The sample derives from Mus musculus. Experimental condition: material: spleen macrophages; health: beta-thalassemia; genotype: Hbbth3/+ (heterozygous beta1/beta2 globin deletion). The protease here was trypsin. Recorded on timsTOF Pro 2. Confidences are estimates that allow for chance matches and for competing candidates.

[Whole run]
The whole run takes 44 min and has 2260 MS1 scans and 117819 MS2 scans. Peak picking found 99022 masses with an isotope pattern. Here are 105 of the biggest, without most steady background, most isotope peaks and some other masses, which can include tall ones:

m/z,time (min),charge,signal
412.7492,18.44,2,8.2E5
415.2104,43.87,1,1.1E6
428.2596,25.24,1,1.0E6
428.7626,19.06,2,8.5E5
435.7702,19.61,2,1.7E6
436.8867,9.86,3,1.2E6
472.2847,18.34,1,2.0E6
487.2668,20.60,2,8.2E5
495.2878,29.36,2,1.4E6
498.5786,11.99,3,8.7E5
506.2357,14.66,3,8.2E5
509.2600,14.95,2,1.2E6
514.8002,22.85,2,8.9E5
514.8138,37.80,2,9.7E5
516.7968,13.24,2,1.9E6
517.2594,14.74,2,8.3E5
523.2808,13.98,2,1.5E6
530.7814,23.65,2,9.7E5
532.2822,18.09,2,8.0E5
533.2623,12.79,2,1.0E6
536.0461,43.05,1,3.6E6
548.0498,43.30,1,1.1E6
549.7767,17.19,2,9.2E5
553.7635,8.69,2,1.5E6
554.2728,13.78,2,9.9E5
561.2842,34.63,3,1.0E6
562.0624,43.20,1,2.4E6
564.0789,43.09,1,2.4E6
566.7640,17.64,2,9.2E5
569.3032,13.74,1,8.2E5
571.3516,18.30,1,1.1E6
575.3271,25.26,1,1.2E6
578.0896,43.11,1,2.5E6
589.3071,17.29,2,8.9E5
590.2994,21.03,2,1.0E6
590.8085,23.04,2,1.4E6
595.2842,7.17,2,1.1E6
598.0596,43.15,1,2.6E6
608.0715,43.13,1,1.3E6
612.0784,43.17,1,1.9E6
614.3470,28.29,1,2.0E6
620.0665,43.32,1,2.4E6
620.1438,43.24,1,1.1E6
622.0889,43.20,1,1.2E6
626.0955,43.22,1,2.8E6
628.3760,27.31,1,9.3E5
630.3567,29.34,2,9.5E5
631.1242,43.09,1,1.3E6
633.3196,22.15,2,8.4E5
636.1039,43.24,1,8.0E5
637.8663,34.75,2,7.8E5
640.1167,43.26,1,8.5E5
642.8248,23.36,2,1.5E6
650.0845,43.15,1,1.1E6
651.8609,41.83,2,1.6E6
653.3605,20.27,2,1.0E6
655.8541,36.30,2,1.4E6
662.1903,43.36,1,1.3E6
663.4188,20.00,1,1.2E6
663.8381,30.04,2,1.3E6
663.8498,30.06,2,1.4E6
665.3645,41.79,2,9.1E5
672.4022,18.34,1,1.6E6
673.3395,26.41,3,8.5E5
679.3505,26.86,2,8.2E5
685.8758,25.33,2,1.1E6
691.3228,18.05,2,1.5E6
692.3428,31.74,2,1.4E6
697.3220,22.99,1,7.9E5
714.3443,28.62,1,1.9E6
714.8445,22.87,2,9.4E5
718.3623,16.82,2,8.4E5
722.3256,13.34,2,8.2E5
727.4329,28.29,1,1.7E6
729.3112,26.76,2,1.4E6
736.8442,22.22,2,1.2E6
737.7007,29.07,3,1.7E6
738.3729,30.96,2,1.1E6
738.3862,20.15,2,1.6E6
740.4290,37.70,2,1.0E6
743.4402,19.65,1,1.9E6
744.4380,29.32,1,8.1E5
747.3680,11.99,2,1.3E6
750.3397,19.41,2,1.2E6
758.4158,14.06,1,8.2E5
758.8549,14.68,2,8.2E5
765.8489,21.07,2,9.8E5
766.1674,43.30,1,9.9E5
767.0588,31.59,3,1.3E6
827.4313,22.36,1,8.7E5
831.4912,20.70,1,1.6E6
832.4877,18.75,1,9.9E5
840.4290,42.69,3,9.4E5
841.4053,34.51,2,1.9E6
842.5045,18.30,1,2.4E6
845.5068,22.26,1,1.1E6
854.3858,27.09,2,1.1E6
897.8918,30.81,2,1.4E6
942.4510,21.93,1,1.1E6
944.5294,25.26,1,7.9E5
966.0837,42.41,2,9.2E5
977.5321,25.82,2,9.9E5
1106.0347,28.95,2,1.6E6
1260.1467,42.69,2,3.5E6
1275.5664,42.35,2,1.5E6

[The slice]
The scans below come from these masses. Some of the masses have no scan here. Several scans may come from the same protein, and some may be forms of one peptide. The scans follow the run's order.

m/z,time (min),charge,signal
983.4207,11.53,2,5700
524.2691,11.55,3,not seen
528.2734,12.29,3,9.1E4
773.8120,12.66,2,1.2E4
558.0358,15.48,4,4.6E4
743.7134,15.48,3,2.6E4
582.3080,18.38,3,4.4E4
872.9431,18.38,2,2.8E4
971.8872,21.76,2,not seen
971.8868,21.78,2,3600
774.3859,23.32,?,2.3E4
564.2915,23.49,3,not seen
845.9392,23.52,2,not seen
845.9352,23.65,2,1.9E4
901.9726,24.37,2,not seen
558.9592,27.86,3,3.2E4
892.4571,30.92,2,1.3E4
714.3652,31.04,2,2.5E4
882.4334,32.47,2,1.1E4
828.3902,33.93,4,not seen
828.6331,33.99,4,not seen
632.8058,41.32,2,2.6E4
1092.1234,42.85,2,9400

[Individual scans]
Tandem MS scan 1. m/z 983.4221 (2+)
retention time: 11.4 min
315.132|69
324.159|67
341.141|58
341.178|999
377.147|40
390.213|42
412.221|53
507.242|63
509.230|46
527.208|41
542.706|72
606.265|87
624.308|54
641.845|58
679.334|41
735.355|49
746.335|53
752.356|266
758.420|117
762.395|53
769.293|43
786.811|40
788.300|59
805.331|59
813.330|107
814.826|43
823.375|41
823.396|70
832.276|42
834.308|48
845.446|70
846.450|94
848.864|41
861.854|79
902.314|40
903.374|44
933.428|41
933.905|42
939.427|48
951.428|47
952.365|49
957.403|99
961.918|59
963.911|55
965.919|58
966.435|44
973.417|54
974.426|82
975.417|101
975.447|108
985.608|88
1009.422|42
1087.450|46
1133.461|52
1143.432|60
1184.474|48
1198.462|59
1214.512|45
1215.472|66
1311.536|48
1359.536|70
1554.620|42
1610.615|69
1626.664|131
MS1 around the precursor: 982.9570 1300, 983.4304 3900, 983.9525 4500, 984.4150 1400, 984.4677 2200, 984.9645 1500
Peptide call: QYKDM[Oxidation]M[Oxidation]NEAAPQDAPPQ
Probability correct: 90%
Source protein: Integrin alpha-M (Itgam, P05555)
Ion assignments: 341.18 -> y3; 412.22 -> y4; 752.36 -> y7; 823.40 -> y8; 1143.43 -> b9; 1311.54 -> b11; 1554.62 -> b13; 813.33 -> b14^2+; 861.85 -> b15^2+; 324.16 -> y3-NH3; 509.23 -> y5-H2O; 769.29 -> b13-NH3^2+; 974.43 -> precursor-H2O^2+; 315.13 -> NEA internal

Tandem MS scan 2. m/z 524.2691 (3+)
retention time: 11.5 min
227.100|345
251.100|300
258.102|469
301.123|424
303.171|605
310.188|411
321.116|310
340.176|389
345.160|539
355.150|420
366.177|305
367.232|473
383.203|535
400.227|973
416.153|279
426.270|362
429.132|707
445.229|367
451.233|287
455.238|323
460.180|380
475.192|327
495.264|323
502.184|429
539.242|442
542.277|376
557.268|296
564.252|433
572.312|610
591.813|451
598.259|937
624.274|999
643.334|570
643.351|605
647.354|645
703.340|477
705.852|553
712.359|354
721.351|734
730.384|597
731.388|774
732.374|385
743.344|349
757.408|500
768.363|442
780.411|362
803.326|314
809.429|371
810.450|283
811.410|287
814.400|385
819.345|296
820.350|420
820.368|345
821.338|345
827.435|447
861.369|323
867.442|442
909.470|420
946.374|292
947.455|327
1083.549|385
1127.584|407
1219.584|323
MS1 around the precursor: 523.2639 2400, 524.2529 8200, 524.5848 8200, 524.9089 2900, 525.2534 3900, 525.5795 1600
Peptide call: DYHSLKPSATAPQR
Probability correct: 90%
Source protein: Exportin-6 (Xpo6, Q924Z6)
Ion assignments: 400.23 -> y3; 572.31 -> y5; 643.35 -> y6; 730.38 -> y7; 827.44 -> y8; 416.15 -> b3; 383.20 -> y3-NH3; 809.43 -> y8-H2O; 598.26 -> b5-H2O; 251.10 -> a2

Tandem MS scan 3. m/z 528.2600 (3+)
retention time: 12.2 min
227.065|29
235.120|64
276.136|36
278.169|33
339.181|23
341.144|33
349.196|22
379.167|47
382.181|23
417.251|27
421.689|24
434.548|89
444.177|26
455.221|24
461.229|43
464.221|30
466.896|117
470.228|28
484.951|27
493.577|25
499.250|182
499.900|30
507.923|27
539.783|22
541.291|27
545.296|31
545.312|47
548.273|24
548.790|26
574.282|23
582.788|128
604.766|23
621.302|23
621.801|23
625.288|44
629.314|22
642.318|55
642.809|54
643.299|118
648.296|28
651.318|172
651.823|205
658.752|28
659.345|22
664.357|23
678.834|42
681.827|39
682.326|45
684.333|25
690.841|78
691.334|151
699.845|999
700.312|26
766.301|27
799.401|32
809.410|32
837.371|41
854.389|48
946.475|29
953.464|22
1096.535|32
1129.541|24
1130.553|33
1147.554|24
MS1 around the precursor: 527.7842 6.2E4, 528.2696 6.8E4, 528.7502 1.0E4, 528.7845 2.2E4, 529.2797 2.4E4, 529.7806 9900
Peptide call: SPPHSNFRDQLER
Probability correct: 90%
Source protein: Integrin alpha-M (Itgam, P05555)
Ion assignments: 417.25 -> y3; 545.31 -> y4; 582.79 -> y9^2+; 651.32 -> y10^2+; 434.55 -> y10^3+; 699.85 -> y11^2+; 466.90 -> y11^3+; 499.25 -> y12^3+; 642.32 -> y5-H2O; 643.30 -> y5-NH3; 799.40 -> y6-NH3; 946.48 -> y7-NH3; 1147.55 -> y9-NH3; 574.28 -> y9-NH3^2+; 642.81 -> y10-NH3^2+; 690.84 -> y11-H2O^2+; 691.33 -> y11-NH3^2+; 235.12 -> PH internal; 651.82 -> y10^2+ isotope

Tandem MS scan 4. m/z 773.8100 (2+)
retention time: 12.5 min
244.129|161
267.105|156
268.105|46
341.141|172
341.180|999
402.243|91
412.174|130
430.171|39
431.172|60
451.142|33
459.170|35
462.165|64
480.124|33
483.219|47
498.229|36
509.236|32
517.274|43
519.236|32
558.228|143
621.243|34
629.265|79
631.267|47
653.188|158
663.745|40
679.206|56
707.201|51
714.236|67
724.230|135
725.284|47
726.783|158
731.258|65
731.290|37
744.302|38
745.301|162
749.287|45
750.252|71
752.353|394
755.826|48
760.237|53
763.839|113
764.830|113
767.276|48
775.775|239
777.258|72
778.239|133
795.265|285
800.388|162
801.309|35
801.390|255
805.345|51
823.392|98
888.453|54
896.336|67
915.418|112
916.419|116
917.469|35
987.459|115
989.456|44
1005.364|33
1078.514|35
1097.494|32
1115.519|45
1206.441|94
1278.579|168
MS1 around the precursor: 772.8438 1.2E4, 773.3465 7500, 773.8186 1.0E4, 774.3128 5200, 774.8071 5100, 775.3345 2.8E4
Against scan 1, the neutral mass is about 419.22 Da lighter. The peaks in common include that scan's y3, y7 and y8.
Peptide call: DM[Oxidation]M[Oxidation]NEAAPQDAPPQ
Probability correct: 90%
Source protein: Integrin alpha-M (Itgam, P05555)
Ion assignments: 244.13 -> y2; 341.18 -> y3; 752.35 -> y7; 823.39 -> y8; 653.19 -> b5; 724.23 -> b6; 795.27 -> b7; 1206.44 -> b11; 509.24 -> y5-H2O; 707.20 -> b6-NH3; 777.26 -> b7-H2O; 778.24 -> b7-NH3; 462.17 -> M[Oxidation]NEA internal

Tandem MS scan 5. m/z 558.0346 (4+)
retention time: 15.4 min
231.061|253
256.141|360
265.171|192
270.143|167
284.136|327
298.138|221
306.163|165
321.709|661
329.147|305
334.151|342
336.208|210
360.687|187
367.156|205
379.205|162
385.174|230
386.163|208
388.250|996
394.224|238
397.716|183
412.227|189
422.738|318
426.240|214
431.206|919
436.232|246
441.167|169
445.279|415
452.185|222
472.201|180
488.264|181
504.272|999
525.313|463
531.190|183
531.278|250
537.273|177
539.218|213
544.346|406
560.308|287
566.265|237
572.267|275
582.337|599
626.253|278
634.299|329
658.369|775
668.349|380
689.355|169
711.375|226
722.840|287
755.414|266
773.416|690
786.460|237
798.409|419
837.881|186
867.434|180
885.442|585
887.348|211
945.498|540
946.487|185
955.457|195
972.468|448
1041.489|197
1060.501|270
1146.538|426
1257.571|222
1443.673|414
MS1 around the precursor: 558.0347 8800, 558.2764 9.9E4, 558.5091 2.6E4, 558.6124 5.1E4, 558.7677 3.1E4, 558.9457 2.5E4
Peptide call: KPWFVKPAESSSSSEGHGALK
Probability correct: 99%
Source protein: Integrin alpha-M (Itgam, P05555)
Ion assignments: 388.25 -> y4; 525.31 -> y5; 582.34 -> y6; 711.38 -> y7; 798.41 -> y8; 885.44 -> y9; 972.47 -> y10; 1146.54 -> y12; 1443.67 -> y15; 412.23 -> b3; 658.37 -> b5; 786.46 -> b6; 867.43 -> y9-H2O; 955.46 -> y10-NH3; 1041.49 -> y11-H2O; 1257.57 -> y13-H2O; 394.22 -> b3-H2O; 298.14 -> PAE internal; 379.21 -> HGAL internal; 431.21 -> PWF internal; 472.20 -> PAESS internal
Probably co-isolated: GIATNDVGIQK, 2+, precursor 558.31. Ions: 445.28 -> y4; 544.35 -> y5; 572.27 -> b6; 773.42 -> y7; 945.50 -> y9

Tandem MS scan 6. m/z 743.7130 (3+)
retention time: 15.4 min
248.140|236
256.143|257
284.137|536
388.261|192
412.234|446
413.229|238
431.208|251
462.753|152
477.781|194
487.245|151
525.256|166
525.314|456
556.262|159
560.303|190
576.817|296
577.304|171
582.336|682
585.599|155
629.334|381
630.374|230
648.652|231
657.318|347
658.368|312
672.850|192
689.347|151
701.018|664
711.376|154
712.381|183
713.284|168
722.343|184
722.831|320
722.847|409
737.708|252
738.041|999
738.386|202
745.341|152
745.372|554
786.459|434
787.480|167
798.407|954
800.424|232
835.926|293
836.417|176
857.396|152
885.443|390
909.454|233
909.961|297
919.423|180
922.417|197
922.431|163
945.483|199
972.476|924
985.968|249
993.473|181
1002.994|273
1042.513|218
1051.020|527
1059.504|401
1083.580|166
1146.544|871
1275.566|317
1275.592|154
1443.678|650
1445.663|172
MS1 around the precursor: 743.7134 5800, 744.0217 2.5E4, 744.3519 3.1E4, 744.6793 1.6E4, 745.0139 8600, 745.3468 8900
The same neutral mass as scan 5, at another charge and at about the same time. Recurring here: scan 5's y5, y6, y7, y8, y9, y10, y12 and y15.
Peptide call: KPWFVKPAESSSSSEGHGALK
Probability correct: 99%
Source protein: Integrin alpha-M (Itgam, P05555)
Ion assignments: 388.26 -> y4; 525.31 -> y5; 582.34 -> y6; 711.38 -> y7; 798.41 -> y8; 885.44 -> y9; 972.48 -> y10; 1059.50 -> y11; 1146.54 -> y12; 1275.59 -> y13; 1443.68 -> y15; 722.34 -> y15^2+; 835.93 -> y17^2+; 909.45 -> y18^2+; 1051.02 -> y20^2+; 701.02 -> y20^3+; 412.23 -> b3; 658.37 -> b5; 786.46 -> b6; 477.78 -> b8^2+; 1083.58 -> b9; 629.33 -> b11^2+; 672.85 -> b12^2+; 993.47 -> y19-H2O^2+; 1042.51 -> y20-NH3^2+; 576.82 -> b10-H2O^2+; 577.30 -> b10-NH3^2+; 630.37 -> a5; 737.71 -> precursor-H2O^3+; 738.04 -> precursor-NH3^3+; 256.14 -> PW-CO internal; 284.14 -> PW internal; 431.21 -> PWF internal; 909.96 -> y18^2+ isotope

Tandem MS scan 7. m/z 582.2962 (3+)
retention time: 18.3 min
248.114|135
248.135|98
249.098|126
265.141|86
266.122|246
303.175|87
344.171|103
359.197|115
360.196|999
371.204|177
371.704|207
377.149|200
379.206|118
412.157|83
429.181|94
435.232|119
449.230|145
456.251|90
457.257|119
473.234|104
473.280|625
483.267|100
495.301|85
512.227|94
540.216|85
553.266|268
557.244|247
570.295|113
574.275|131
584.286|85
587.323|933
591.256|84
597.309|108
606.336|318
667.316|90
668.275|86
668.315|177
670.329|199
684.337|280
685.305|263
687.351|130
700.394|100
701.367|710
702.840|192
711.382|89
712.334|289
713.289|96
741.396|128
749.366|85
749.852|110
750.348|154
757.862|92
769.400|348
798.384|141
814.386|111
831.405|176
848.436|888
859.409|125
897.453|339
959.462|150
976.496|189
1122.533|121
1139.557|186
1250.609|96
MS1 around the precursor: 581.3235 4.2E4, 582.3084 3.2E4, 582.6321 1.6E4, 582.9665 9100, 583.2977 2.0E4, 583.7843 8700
Peptide call: VIQHQYQFNNLGQR
Probability correct: 99%
Source protein: Integrin alpha-M (Itgam, P05555)
Ion assignments: 303.18 -> y2; 360.20 -> y3; 473.28 -> y4; 587.32 -> y5; 701.37 -> y6; 848.44 -> y7; 976.50 -> y8; 1139.56 -> y9; 702.84 -> y11^2+; 606.34 -> b5; 769.40 -> b6; 897.45 -> b7; 449.23 -> b7^2+; 456.25 -> y4-NH3; 570.30 -> y5-NH3; 684.34 -> y6-NH3; 831.41 -> y7-NH3; 959.46 -> y8-NH3; 1122.53 -> y9-NH3; 266.12 -> QH internal; 379.21 -> IQH internal; 557.24 -> QHQY internal

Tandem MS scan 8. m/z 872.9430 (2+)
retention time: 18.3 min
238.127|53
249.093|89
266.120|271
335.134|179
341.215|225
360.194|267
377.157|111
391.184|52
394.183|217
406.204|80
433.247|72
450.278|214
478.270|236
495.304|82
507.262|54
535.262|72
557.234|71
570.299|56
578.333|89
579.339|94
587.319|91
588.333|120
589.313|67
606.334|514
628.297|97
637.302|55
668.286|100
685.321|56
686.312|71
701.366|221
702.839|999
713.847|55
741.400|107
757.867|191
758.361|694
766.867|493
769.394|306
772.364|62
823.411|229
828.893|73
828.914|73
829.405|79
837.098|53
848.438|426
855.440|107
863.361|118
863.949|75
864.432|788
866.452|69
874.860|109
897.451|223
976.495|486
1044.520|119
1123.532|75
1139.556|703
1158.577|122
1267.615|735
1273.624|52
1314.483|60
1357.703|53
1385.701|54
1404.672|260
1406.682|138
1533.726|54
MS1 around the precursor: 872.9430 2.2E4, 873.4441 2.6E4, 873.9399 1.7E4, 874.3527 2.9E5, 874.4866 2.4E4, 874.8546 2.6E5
Same neutral mass as scan 7, in a different charge state and at about the same time. Recurring here: scan 7's b7, y3, y5, y6, y7, y8, y9 and y11^2+.
Peptide call: VIQHQYQFNNLGQR
Probability correct: 99%
Source protein: Integrin alpha-M (Itgam, P05555)
Ion assignments: 360.19 -> y3; 587.32 -> y5; 701.37 -> y6; 848.44 -> y7; 976.50 -> y8; 1139.56 -> y9; 1267.62 -> y10; 1404.67 -> y11; 702.84 -> y11^2+; 766.87 -> y12^2+; 823.41 -> y13^2+; 341.22 -> b3; 478.27 -> b4; 606.33 -> b5; 769.39 -> b6; 897.45 -> b7; 1044.52 -> b8; 1158.58 -> b9; 1385.70 -> b11; 570.30 -> y5-NH3; 758.36 -> y12-NH3^2+; 588.33 -> b5-H2O; 589.31 -> b5-NH3; 628.30 -> b10-NH3^2+; 450.28 -> a4; 741.40 -> a6; 1357.70 -> a11; 863.95 -> precursor-H2O^2+; 864.43 -> precursor-NH3^2+; 394.18 -> QHQ internal; 507.26 -> IQHQ internal

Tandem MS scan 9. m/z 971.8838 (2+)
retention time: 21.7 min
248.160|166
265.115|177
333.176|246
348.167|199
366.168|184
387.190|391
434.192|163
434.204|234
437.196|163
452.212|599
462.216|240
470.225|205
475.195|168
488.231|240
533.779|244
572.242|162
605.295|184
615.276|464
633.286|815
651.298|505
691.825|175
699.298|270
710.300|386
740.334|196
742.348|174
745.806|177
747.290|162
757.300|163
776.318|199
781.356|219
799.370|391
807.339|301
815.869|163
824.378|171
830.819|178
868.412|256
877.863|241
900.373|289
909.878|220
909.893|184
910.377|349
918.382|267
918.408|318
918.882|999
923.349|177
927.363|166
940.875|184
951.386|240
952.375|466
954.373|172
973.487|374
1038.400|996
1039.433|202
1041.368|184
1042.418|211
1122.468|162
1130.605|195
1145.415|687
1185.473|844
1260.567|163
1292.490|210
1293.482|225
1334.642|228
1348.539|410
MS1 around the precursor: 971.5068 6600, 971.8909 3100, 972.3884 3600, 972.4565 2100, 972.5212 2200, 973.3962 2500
Peptide call: no peptide assigned

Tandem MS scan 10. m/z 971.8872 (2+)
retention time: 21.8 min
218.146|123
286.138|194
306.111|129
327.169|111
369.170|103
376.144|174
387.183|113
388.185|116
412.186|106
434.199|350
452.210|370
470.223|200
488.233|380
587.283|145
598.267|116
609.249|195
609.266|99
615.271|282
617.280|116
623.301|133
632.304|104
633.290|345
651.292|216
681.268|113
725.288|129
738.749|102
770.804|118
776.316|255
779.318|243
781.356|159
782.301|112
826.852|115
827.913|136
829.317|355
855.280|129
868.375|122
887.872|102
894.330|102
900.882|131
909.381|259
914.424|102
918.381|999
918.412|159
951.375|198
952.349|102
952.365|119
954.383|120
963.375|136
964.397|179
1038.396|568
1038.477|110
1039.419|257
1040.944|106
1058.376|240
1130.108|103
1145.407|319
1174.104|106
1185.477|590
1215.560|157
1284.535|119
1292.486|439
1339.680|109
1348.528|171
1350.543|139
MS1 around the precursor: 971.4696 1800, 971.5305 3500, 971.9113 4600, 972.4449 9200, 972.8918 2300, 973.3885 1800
Peptide call: unknown

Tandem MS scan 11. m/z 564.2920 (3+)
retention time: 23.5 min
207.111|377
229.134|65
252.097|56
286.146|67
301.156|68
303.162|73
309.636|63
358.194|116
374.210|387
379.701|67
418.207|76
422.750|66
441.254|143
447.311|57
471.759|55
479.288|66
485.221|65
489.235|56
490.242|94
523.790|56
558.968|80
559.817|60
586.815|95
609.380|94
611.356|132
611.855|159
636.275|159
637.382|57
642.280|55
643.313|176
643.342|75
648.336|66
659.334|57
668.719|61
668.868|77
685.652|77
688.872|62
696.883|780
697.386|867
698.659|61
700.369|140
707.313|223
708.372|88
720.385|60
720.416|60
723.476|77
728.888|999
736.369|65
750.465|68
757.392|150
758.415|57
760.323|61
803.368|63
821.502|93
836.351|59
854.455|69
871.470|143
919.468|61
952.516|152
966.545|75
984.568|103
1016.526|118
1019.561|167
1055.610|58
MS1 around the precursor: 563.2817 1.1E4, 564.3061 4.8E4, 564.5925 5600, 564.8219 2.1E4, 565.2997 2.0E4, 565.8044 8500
Peptide call: SFGNLRPVLAM[Oxidation]DAQR
Probability correct: 99%
Source protein: Integrin alpha-M (Itgam, P05555)
Ion assignments: 374.21 -> y3; 489.24 -> y4; 636.28 -> y5; 707.31 -> y6; 919.47 -> y8; 1016.53 -> y9; 586.82 -> y10^2+; 700.37 -> y12^2+; 728.89 -> y13^2+; 871.47 -> b8; 984.57 -> b9; 1055.61 -> b10; 659.33 -> b12^2+; 286.15 -> y2-NH3; 309.64 -> y5-H2O^2+; 643.31 -> y6-CH4SO; 803.37 -> y7-NH3; 952.52 -> y9-CH4SO; 720.39 -> y13-NH3^2+; 854.46 -> b8-NH3; 966.55 -> b9-H2O; 207.11 -> a2; 441.25 -> GNLR internal

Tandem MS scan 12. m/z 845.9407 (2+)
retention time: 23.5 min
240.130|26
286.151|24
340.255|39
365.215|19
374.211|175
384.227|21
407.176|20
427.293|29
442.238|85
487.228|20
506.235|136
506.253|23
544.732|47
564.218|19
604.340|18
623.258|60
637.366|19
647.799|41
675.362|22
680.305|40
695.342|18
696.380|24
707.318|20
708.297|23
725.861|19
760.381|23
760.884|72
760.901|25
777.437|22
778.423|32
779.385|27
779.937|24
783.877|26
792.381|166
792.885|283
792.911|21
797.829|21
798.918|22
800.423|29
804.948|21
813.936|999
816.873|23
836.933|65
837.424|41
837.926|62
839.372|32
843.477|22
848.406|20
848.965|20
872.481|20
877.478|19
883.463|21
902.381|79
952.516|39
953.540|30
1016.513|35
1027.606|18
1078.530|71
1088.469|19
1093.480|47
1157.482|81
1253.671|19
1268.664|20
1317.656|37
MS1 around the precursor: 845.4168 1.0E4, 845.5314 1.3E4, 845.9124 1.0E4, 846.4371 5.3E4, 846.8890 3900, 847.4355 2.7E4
Same neutral mass as scan 11, in a different charge state and at about the same time. Shared peaks include scan 11's y3, y6 and y9.
Peptide call: SFGNLRPVLAM[Oxidation]DAQR
Probability correct: 60%
Other contenders: none of these (confidence 40%)
Source protein: Integrin alpha-M (Itgam, P05555), if the peptide is right
Ion assignments: 374.21 -> y3; 707.32 -> y6; 1016.51 -> y9; 675.36 -> b6; 1317.66 -> b12; 286.15 -> y2-NH3; 952.52 -> y9-CH4SO; 1268.66 -> y11-NH3; 813.94 -> precursor-CH4SO^2+; 836.93 -> precursor-H2O^2+; 837.42 -> precursor-NH3^2+; 837.93 -> precursor-NH3^2+ isotope

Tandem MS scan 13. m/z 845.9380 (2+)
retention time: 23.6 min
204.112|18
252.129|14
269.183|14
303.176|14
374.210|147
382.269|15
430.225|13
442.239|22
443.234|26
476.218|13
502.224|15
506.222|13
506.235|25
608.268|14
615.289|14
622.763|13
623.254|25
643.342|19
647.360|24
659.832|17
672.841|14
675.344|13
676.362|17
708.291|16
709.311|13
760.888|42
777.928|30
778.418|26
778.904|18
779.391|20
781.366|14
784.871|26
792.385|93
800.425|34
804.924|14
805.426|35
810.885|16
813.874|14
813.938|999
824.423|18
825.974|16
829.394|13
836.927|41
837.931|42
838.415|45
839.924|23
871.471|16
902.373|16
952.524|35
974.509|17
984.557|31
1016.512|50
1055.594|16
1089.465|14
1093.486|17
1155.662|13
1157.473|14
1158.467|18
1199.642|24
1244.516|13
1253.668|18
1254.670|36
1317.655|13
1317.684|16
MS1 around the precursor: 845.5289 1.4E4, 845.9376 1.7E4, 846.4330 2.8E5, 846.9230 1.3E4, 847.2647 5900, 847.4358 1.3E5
The same neutral mass as scan 11, at another charge and at about the same time. The peaks in common include scan 11's b8, b9, b10, y3 and y9.
Peptide call: SFGNLRPVLAM[Oxidation]DAQR
Probability correct: 90%
Source protein: Integrin alpha-M (Itgam, P05555)
Ion assignments: 303.18 -> y2; 374.21 -> y3; 1016.51 -> y9; 871.47 -> b8; 984.56 -> b9; 1055.59 -> b10; 1317.66 -> b12; 502.22 -> b5-NH3; 813.94 -> precursor-CH4SO^2+; 836.93 -> precursor-H2O^2+

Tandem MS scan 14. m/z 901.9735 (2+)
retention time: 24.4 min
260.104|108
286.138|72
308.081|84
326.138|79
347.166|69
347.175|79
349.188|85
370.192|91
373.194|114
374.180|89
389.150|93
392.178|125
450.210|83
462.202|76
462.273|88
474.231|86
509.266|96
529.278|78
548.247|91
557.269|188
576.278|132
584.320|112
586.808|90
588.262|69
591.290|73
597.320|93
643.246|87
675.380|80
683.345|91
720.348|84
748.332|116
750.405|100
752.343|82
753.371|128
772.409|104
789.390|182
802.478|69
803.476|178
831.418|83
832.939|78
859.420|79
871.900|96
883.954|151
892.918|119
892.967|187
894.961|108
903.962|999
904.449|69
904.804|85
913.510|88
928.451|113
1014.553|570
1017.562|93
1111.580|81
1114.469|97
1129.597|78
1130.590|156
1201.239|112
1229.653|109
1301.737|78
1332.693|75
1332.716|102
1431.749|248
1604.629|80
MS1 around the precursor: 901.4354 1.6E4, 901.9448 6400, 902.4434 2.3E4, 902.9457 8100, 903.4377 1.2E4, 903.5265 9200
Peptide call: C[Carbamidomethyl]VLTTVDPDTGIIDRK
Probability correct: 90%
Source protein: Mitochondrial amidoxime reducing component 2 (Mtarc2, Q922Q1)
Ion assignments: 802.48 -> y7; 1014.55 -> y9; 1129.60 -> y10; 772.41 -> y14^2+; 260.10 -> b2; 373.19 -> b3; 474.23 -> b4; 789.39 -> b7; 1111.58 -> y10-H2O; 557.27 -> b5-H2O; 892.97 -> precursor-H2O^2+; 597.32 -> PDTGII internal

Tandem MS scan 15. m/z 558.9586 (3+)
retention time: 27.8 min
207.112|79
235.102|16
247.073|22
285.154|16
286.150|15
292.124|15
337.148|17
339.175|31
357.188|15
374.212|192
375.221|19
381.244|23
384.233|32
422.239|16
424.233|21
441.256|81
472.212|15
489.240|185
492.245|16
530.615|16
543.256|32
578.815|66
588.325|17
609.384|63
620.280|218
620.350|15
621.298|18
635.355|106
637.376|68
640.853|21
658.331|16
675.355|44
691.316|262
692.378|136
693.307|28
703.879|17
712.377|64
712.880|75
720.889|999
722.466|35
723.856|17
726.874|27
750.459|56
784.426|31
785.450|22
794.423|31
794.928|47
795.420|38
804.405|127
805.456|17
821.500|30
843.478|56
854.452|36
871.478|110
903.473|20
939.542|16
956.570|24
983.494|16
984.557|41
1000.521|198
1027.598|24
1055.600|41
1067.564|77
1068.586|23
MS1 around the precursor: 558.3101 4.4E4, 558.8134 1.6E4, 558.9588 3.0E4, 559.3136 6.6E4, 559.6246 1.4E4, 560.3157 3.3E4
Compared with scan 11, this peptide measures about 16.00 Da lighter. The peaks in common include scan 11's b8, b9, b10, y3 and y4. Shifted by that mass, divided by the ion's charge: scan 11's y5 to 620.28, y6 to 691.32, y8 to 903.47, y9 to 1000.52, y10^2+ to 578.82.
Peptide call: SFGNLRPVLAMDAQR
Probability correct: 99%
Source protein: Integrin alpha-M (Itgam, P05555)
Ion assignments: 374.21 -> y3; 489.24 -> y4; 620.28 -> y5; 691.32 -> y6; 804.41 -> y7; 903.47 -> y8; 1000.52 -> y9; 578.82 -> y10^2+; 635.36 -> y11^2+; 692.38 -> y12^2+; 720.89 -> y13^2+; 794.42 -> y14^2+; 675.36 -> b6; 871.48 -> b8; 984.56 -> b9; 1055.60 -> b10; 286.15 -> y2-NH3; 357.19 -> y3-NH3; 472.21 -> y4-NH3; 983.49 -> y9-NH3; 712.38 -> y13-NH3^2+; 658.33 -> b6-NH3; 854.45 -> b8-NH3; 207.11 -> a2; 843.48 -> a8; 956.57 -> a9; 1027.60 -> a10; 247.07 -> MD internal; 285.15 -> GNL internal; 384.23 -> NLR internal; 441.26 -> GNLR internal; 712.88 -> y13-NH3^2+ isotope; 794.93 -> y14^2+ isotope

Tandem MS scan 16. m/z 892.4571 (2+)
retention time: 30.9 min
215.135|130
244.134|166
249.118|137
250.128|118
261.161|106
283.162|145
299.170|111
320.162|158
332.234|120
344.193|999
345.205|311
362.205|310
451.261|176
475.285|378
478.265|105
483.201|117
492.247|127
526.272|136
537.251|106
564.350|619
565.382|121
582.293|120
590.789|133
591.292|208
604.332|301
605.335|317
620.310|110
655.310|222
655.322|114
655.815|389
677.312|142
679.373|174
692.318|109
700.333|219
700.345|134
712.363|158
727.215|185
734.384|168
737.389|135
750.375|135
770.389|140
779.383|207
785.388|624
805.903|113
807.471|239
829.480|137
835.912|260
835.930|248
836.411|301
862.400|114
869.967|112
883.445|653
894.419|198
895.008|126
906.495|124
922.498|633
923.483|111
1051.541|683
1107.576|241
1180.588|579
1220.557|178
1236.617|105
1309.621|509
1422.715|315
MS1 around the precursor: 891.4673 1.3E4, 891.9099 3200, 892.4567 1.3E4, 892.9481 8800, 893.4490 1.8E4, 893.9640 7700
Peptide call: LTFLEEEDKDLYIR
Probability correct: 99%
Source protein: Dipeptidyl peptidase 3 (Dpp3, Q99KK7)
Ion assignments: 451.26 -> y3; 564.35 -> y4; 679.37 -> y5; 807.47 -> y6; 922.50 -> y7; 1051.54 -> y8; 526.27 -> y8^2+; 1180.59 -> y9; 590.79 -> y9^2+; 1309.62 -> y10; 655.32 -> y10^2+; 1422.72 -> y11; 785.39 -> y12^2+; 835.91 -> y13^2+; 215.14 -> b2; 362.21 -> b3; 475.29 -> b4; 604.33 -> b5; 862.40 -> b7; 1220.56 -> b10; 582.29 -> y9-NH3^2+; 344.19 -> b3-H2O; 883.45 -> precursor-H2O^2+; 836.41 -> y13^2+ isotope

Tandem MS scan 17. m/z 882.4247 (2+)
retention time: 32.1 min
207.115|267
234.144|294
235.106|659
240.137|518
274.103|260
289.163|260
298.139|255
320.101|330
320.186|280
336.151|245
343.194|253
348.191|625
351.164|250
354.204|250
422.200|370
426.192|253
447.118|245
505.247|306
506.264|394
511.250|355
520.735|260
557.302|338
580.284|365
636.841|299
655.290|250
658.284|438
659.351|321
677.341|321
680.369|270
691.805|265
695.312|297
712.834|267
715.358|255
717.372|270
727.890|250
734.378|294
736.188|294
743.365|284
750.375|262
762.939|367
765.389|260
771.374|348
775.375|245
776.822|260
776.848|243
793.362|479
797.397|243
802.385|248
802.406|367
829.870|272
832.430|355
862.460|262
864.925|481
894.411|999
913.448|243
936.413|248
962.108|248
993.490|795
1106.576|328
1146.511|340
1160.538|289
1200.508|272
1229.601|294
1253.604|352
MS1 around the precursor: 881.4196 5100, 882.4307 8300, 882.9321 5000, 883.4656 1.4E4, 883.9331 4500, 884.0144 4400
Peptide call: YAIYM[Oxidation]IVTSDESSIR
Probability correct: 99%
Source protein: Integrin alpha-M (Itgam, P05555)
Ion assignments: 793.36 -> y7; 894.41 -> y8; 993.49 -> y9; 1106.58 -> y10; 1253.60 -> y11; 765.39 -> y13^2+; 235.11 -> b2; 348.19 -> b3; 511.25 -> b4; 658.28 -> b5; 771.37 -> b6; 207.12 -> a2

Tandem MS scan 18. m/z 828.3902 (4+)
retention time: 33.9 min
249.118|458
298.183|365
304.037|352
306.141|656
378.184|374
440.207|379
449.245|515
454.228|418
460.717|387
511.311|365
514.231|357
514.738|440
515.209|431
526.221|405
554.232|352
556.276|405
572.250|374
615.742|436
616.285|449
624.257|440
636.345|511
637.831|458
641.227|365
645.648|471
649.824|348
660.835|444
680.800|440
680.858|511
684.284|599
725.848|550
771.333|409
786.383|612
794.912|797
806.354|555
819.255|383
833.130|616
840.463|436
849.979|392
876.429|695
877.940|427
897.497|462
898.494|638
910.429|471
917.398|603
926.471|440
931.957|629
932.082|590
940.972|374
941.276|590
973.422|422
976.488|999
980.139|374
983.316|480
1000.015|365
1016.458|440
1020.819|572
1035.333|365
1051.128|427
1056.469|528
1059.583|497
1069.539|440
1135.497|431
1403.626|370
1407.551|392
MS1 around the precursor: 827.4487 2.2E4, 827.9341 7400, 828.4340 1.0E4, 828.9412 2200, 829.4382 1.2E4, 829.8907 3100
Peptide call: AYAANSHQEQM[Oxidation]LAQYVESFTQGSIEAHKR
Probability correct: 90%
Source protein: Dipeptidyl peptidase 3 (Dpp3, Q99KK7)
Ion assignments: 511.31 -> y4; 840.46 -> y7; 897.50 -> y8; 449.25 -> y8^2+; 680.86 -> y12^2+; 794.91 -> y14^2+; 876.43 -> y15^2+; 306.14 -> b3; 624.26 -> b11^2+; 680.80 -> b12^2+; 786.38 -> y14-NH3^2+; 931.96 -> y16-NH3^2+; 615.74 -> b11-NH3^2+; 771.33 -> b14-H2O^2+

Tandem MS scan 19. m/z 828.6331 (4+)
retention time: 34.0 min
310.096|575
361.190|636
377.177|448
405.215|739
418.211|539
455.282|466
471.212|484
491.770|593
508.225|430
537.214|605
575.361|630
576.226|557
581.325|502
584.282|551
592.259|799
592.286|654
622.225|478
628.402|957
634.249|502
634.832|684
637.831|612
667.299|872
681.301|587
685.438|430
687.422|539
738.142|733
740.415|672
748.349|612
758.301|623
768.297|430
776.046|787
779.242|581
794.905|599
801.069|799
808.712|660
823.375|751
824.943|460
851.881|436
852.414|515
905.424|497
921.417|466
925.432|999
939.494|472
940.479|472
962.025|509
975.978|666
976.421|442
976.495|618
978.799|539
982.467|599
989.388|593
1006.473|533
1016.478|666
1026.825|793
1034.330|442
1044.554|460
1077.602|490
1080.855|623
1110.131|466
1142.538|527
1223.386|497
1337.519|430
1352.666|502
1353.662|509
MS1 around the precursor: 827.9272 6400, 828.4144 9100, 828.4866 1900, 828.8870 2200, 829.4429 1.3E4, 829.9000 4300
Peptide call: unidentified

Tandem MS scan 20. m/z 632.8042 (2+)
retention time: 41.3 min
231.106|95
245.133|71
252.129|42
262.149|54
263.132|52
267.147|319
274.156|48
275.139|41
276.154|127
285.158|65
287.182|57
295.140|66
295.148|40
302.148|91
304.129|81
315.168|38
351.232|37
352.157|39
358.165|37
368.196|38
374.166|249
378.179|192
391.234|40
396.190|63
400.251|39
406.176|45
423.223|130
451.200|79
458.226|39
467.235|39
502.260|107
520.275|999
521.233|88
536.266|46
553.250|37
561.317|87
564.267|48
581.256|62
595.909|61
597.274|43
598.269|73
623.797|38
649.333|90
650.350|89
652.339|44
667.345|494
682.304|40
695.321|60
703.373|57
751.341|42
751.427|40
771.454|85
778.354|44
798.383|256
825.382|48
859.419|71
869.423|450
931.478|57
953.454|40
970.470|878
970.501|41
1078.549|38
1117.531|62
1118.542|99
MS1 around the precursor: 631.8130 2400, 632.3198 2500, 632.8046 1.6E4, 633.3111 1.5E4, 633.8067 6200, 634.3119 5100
Peptide call: FFTAMFPFEK
Probability correct: 99%
Source protein: Integrin alpha-M (Itgam, P05555)
Ion assignments: 276.15 -> y2; 423.22 -> y3; 520.28 -> y4; 667.35 -> y5; 798.38 -> y6; 869.42 -> y7; 970.47 -> y8; 1117.53 -> y9; 295.15 -> b2; 396.19 -> b3; 598.27 -> b5; 502.26 -> y4-H2O; 649.33 -> y5-H2O; 378.18 -> b3-H2O; 267.15 -> a2; 368.20 -> a3; 623.80 -> precursor-H2O^2+; 304.13 -> TAM internal; 451.20 -> FTAM internal

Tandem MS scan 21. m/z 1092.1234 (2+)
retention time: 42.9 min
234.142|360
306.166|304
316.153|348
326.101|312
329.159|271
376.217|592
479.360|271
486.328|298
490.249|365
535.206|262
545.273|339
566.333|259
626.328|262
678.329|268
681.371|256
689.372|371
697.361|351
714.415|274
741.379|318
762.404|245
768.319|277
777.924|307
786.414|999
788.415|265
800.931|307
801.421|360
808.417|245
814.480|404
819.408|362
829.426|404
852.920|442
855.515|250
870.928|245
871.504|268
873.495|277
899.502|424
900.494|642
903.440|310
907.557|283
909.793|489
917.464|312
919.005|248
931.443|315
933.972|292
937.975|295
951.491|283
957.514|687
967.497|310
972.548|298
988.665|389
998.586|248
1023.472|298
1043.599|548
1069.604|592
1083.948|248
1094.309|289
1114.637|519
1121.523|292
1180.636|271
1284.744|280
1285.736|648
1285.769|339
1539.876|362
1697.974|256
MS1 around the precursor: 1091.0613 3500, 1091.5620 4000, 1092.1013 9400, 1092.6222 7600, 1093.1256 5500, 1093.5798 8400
Peptide call: STWLGVAALGLAAVALGTVAWR
Probability correct: 90%
Source protein: Mitochondrial amidoxime reducing component 2 (Mtarc2, Q922Q1) (or a close relative)
Ion assignments: 689.37 -> y6; 873.50 -> y8; 1043.60 -> y10; 1114.64 -> y11; 1284.74 -> y13; 545.27 -> b5; 786.41 -> b8; 899.50 -> b9; 1069.60 -> b11; 626.33 -> b6-H2O; 697.36 -> b7-H2O; 871.50 -> a9

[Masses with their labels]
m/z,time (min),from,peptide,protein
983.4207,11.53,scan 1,QYKDM[Oxidation]M[Oxidation]NEAAPQDAPPQ,Itgam
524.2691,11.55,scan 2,DYHSLKPSATAPQR,Xpo6
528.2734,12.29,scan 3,SPPHSNFRDQLER,Itgam
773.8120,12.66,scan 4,DM[Oxidation]M[Oxidation]NEAAPQDAPPQ,Itgam
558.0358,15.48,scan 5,KPWFVKPAESSSSSEGHGALK,Itgam
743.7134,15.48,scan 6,KPWFVKPAESSSSSEGHGALK,Itgam
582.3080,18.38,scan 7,VIQHQYQFNNLGQR,Itgam
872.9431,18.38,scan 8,VIQHQYQFNNLGQR,Itgam
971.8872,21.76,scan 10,unlabelled,-
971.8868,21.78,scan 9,unlabelled,-
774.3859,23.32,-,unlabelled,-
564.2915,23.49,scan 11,SFGNLRPVLAM[Oxidation]DAQR,Itgam
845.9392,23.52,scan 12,SFGNLRPVLAM[Oxidation]DAQR (uncertain),"Itgam, if the peptide is right"
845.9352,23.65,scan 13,SFGNLRPVLAM[Oxidation]DAQR,Itgam
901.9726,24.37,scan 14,C[Carbamidomethyl]VLTTVDPDTGIIDRK,Mtarc2
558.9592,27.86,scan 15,SFGNLRPVLAMDAQR,Itgam
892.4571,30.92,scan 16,LTFLEEEDKDLYIR,Dpp3
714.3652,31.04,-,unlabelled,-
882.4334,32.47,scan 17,YAIYM[Oxidation]IVTSDESSIR,Itgam
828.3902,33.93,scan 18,AYAANSHQEQM[Oxidation]LAQYVESFTQGSIEAHKR,Dpp3
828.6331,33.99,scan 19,unlabelled,-
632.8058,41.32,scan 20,FFTAMFPFEK,Itgam
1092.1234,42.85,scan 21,STWLGVAALGLAAVALGTVAWR,Mtarc2 (or a close relative)

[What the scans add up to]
- Scans 1, 3, 4, 5, 6, 7, 8, 11, 13, 15, 17 and 20: 8 peptides of Integrin alpha-M (Itgam, P05555). These scans cover residues 744-768, 841-861, 924-938, 951-964, 1005-1017 and 1137-1153 of its 1153 residues. Scan 12 may belong here too.
- Scans 14 and 21: 2 peptides of Mitochondrial amidoxime reducing component 2 (Mtarc2, Q922Q1). These scans cover residues 20-41 and 274-289 of its 338 residues. 1 of the peptides could also come from a close relative.
- Scans 16 and 18: 2 peptides of Dipeptidyl peptidase 3 (Dpp3, Q99KK7). These scans cover residues 267-295 and 424-437 of its 738 residues.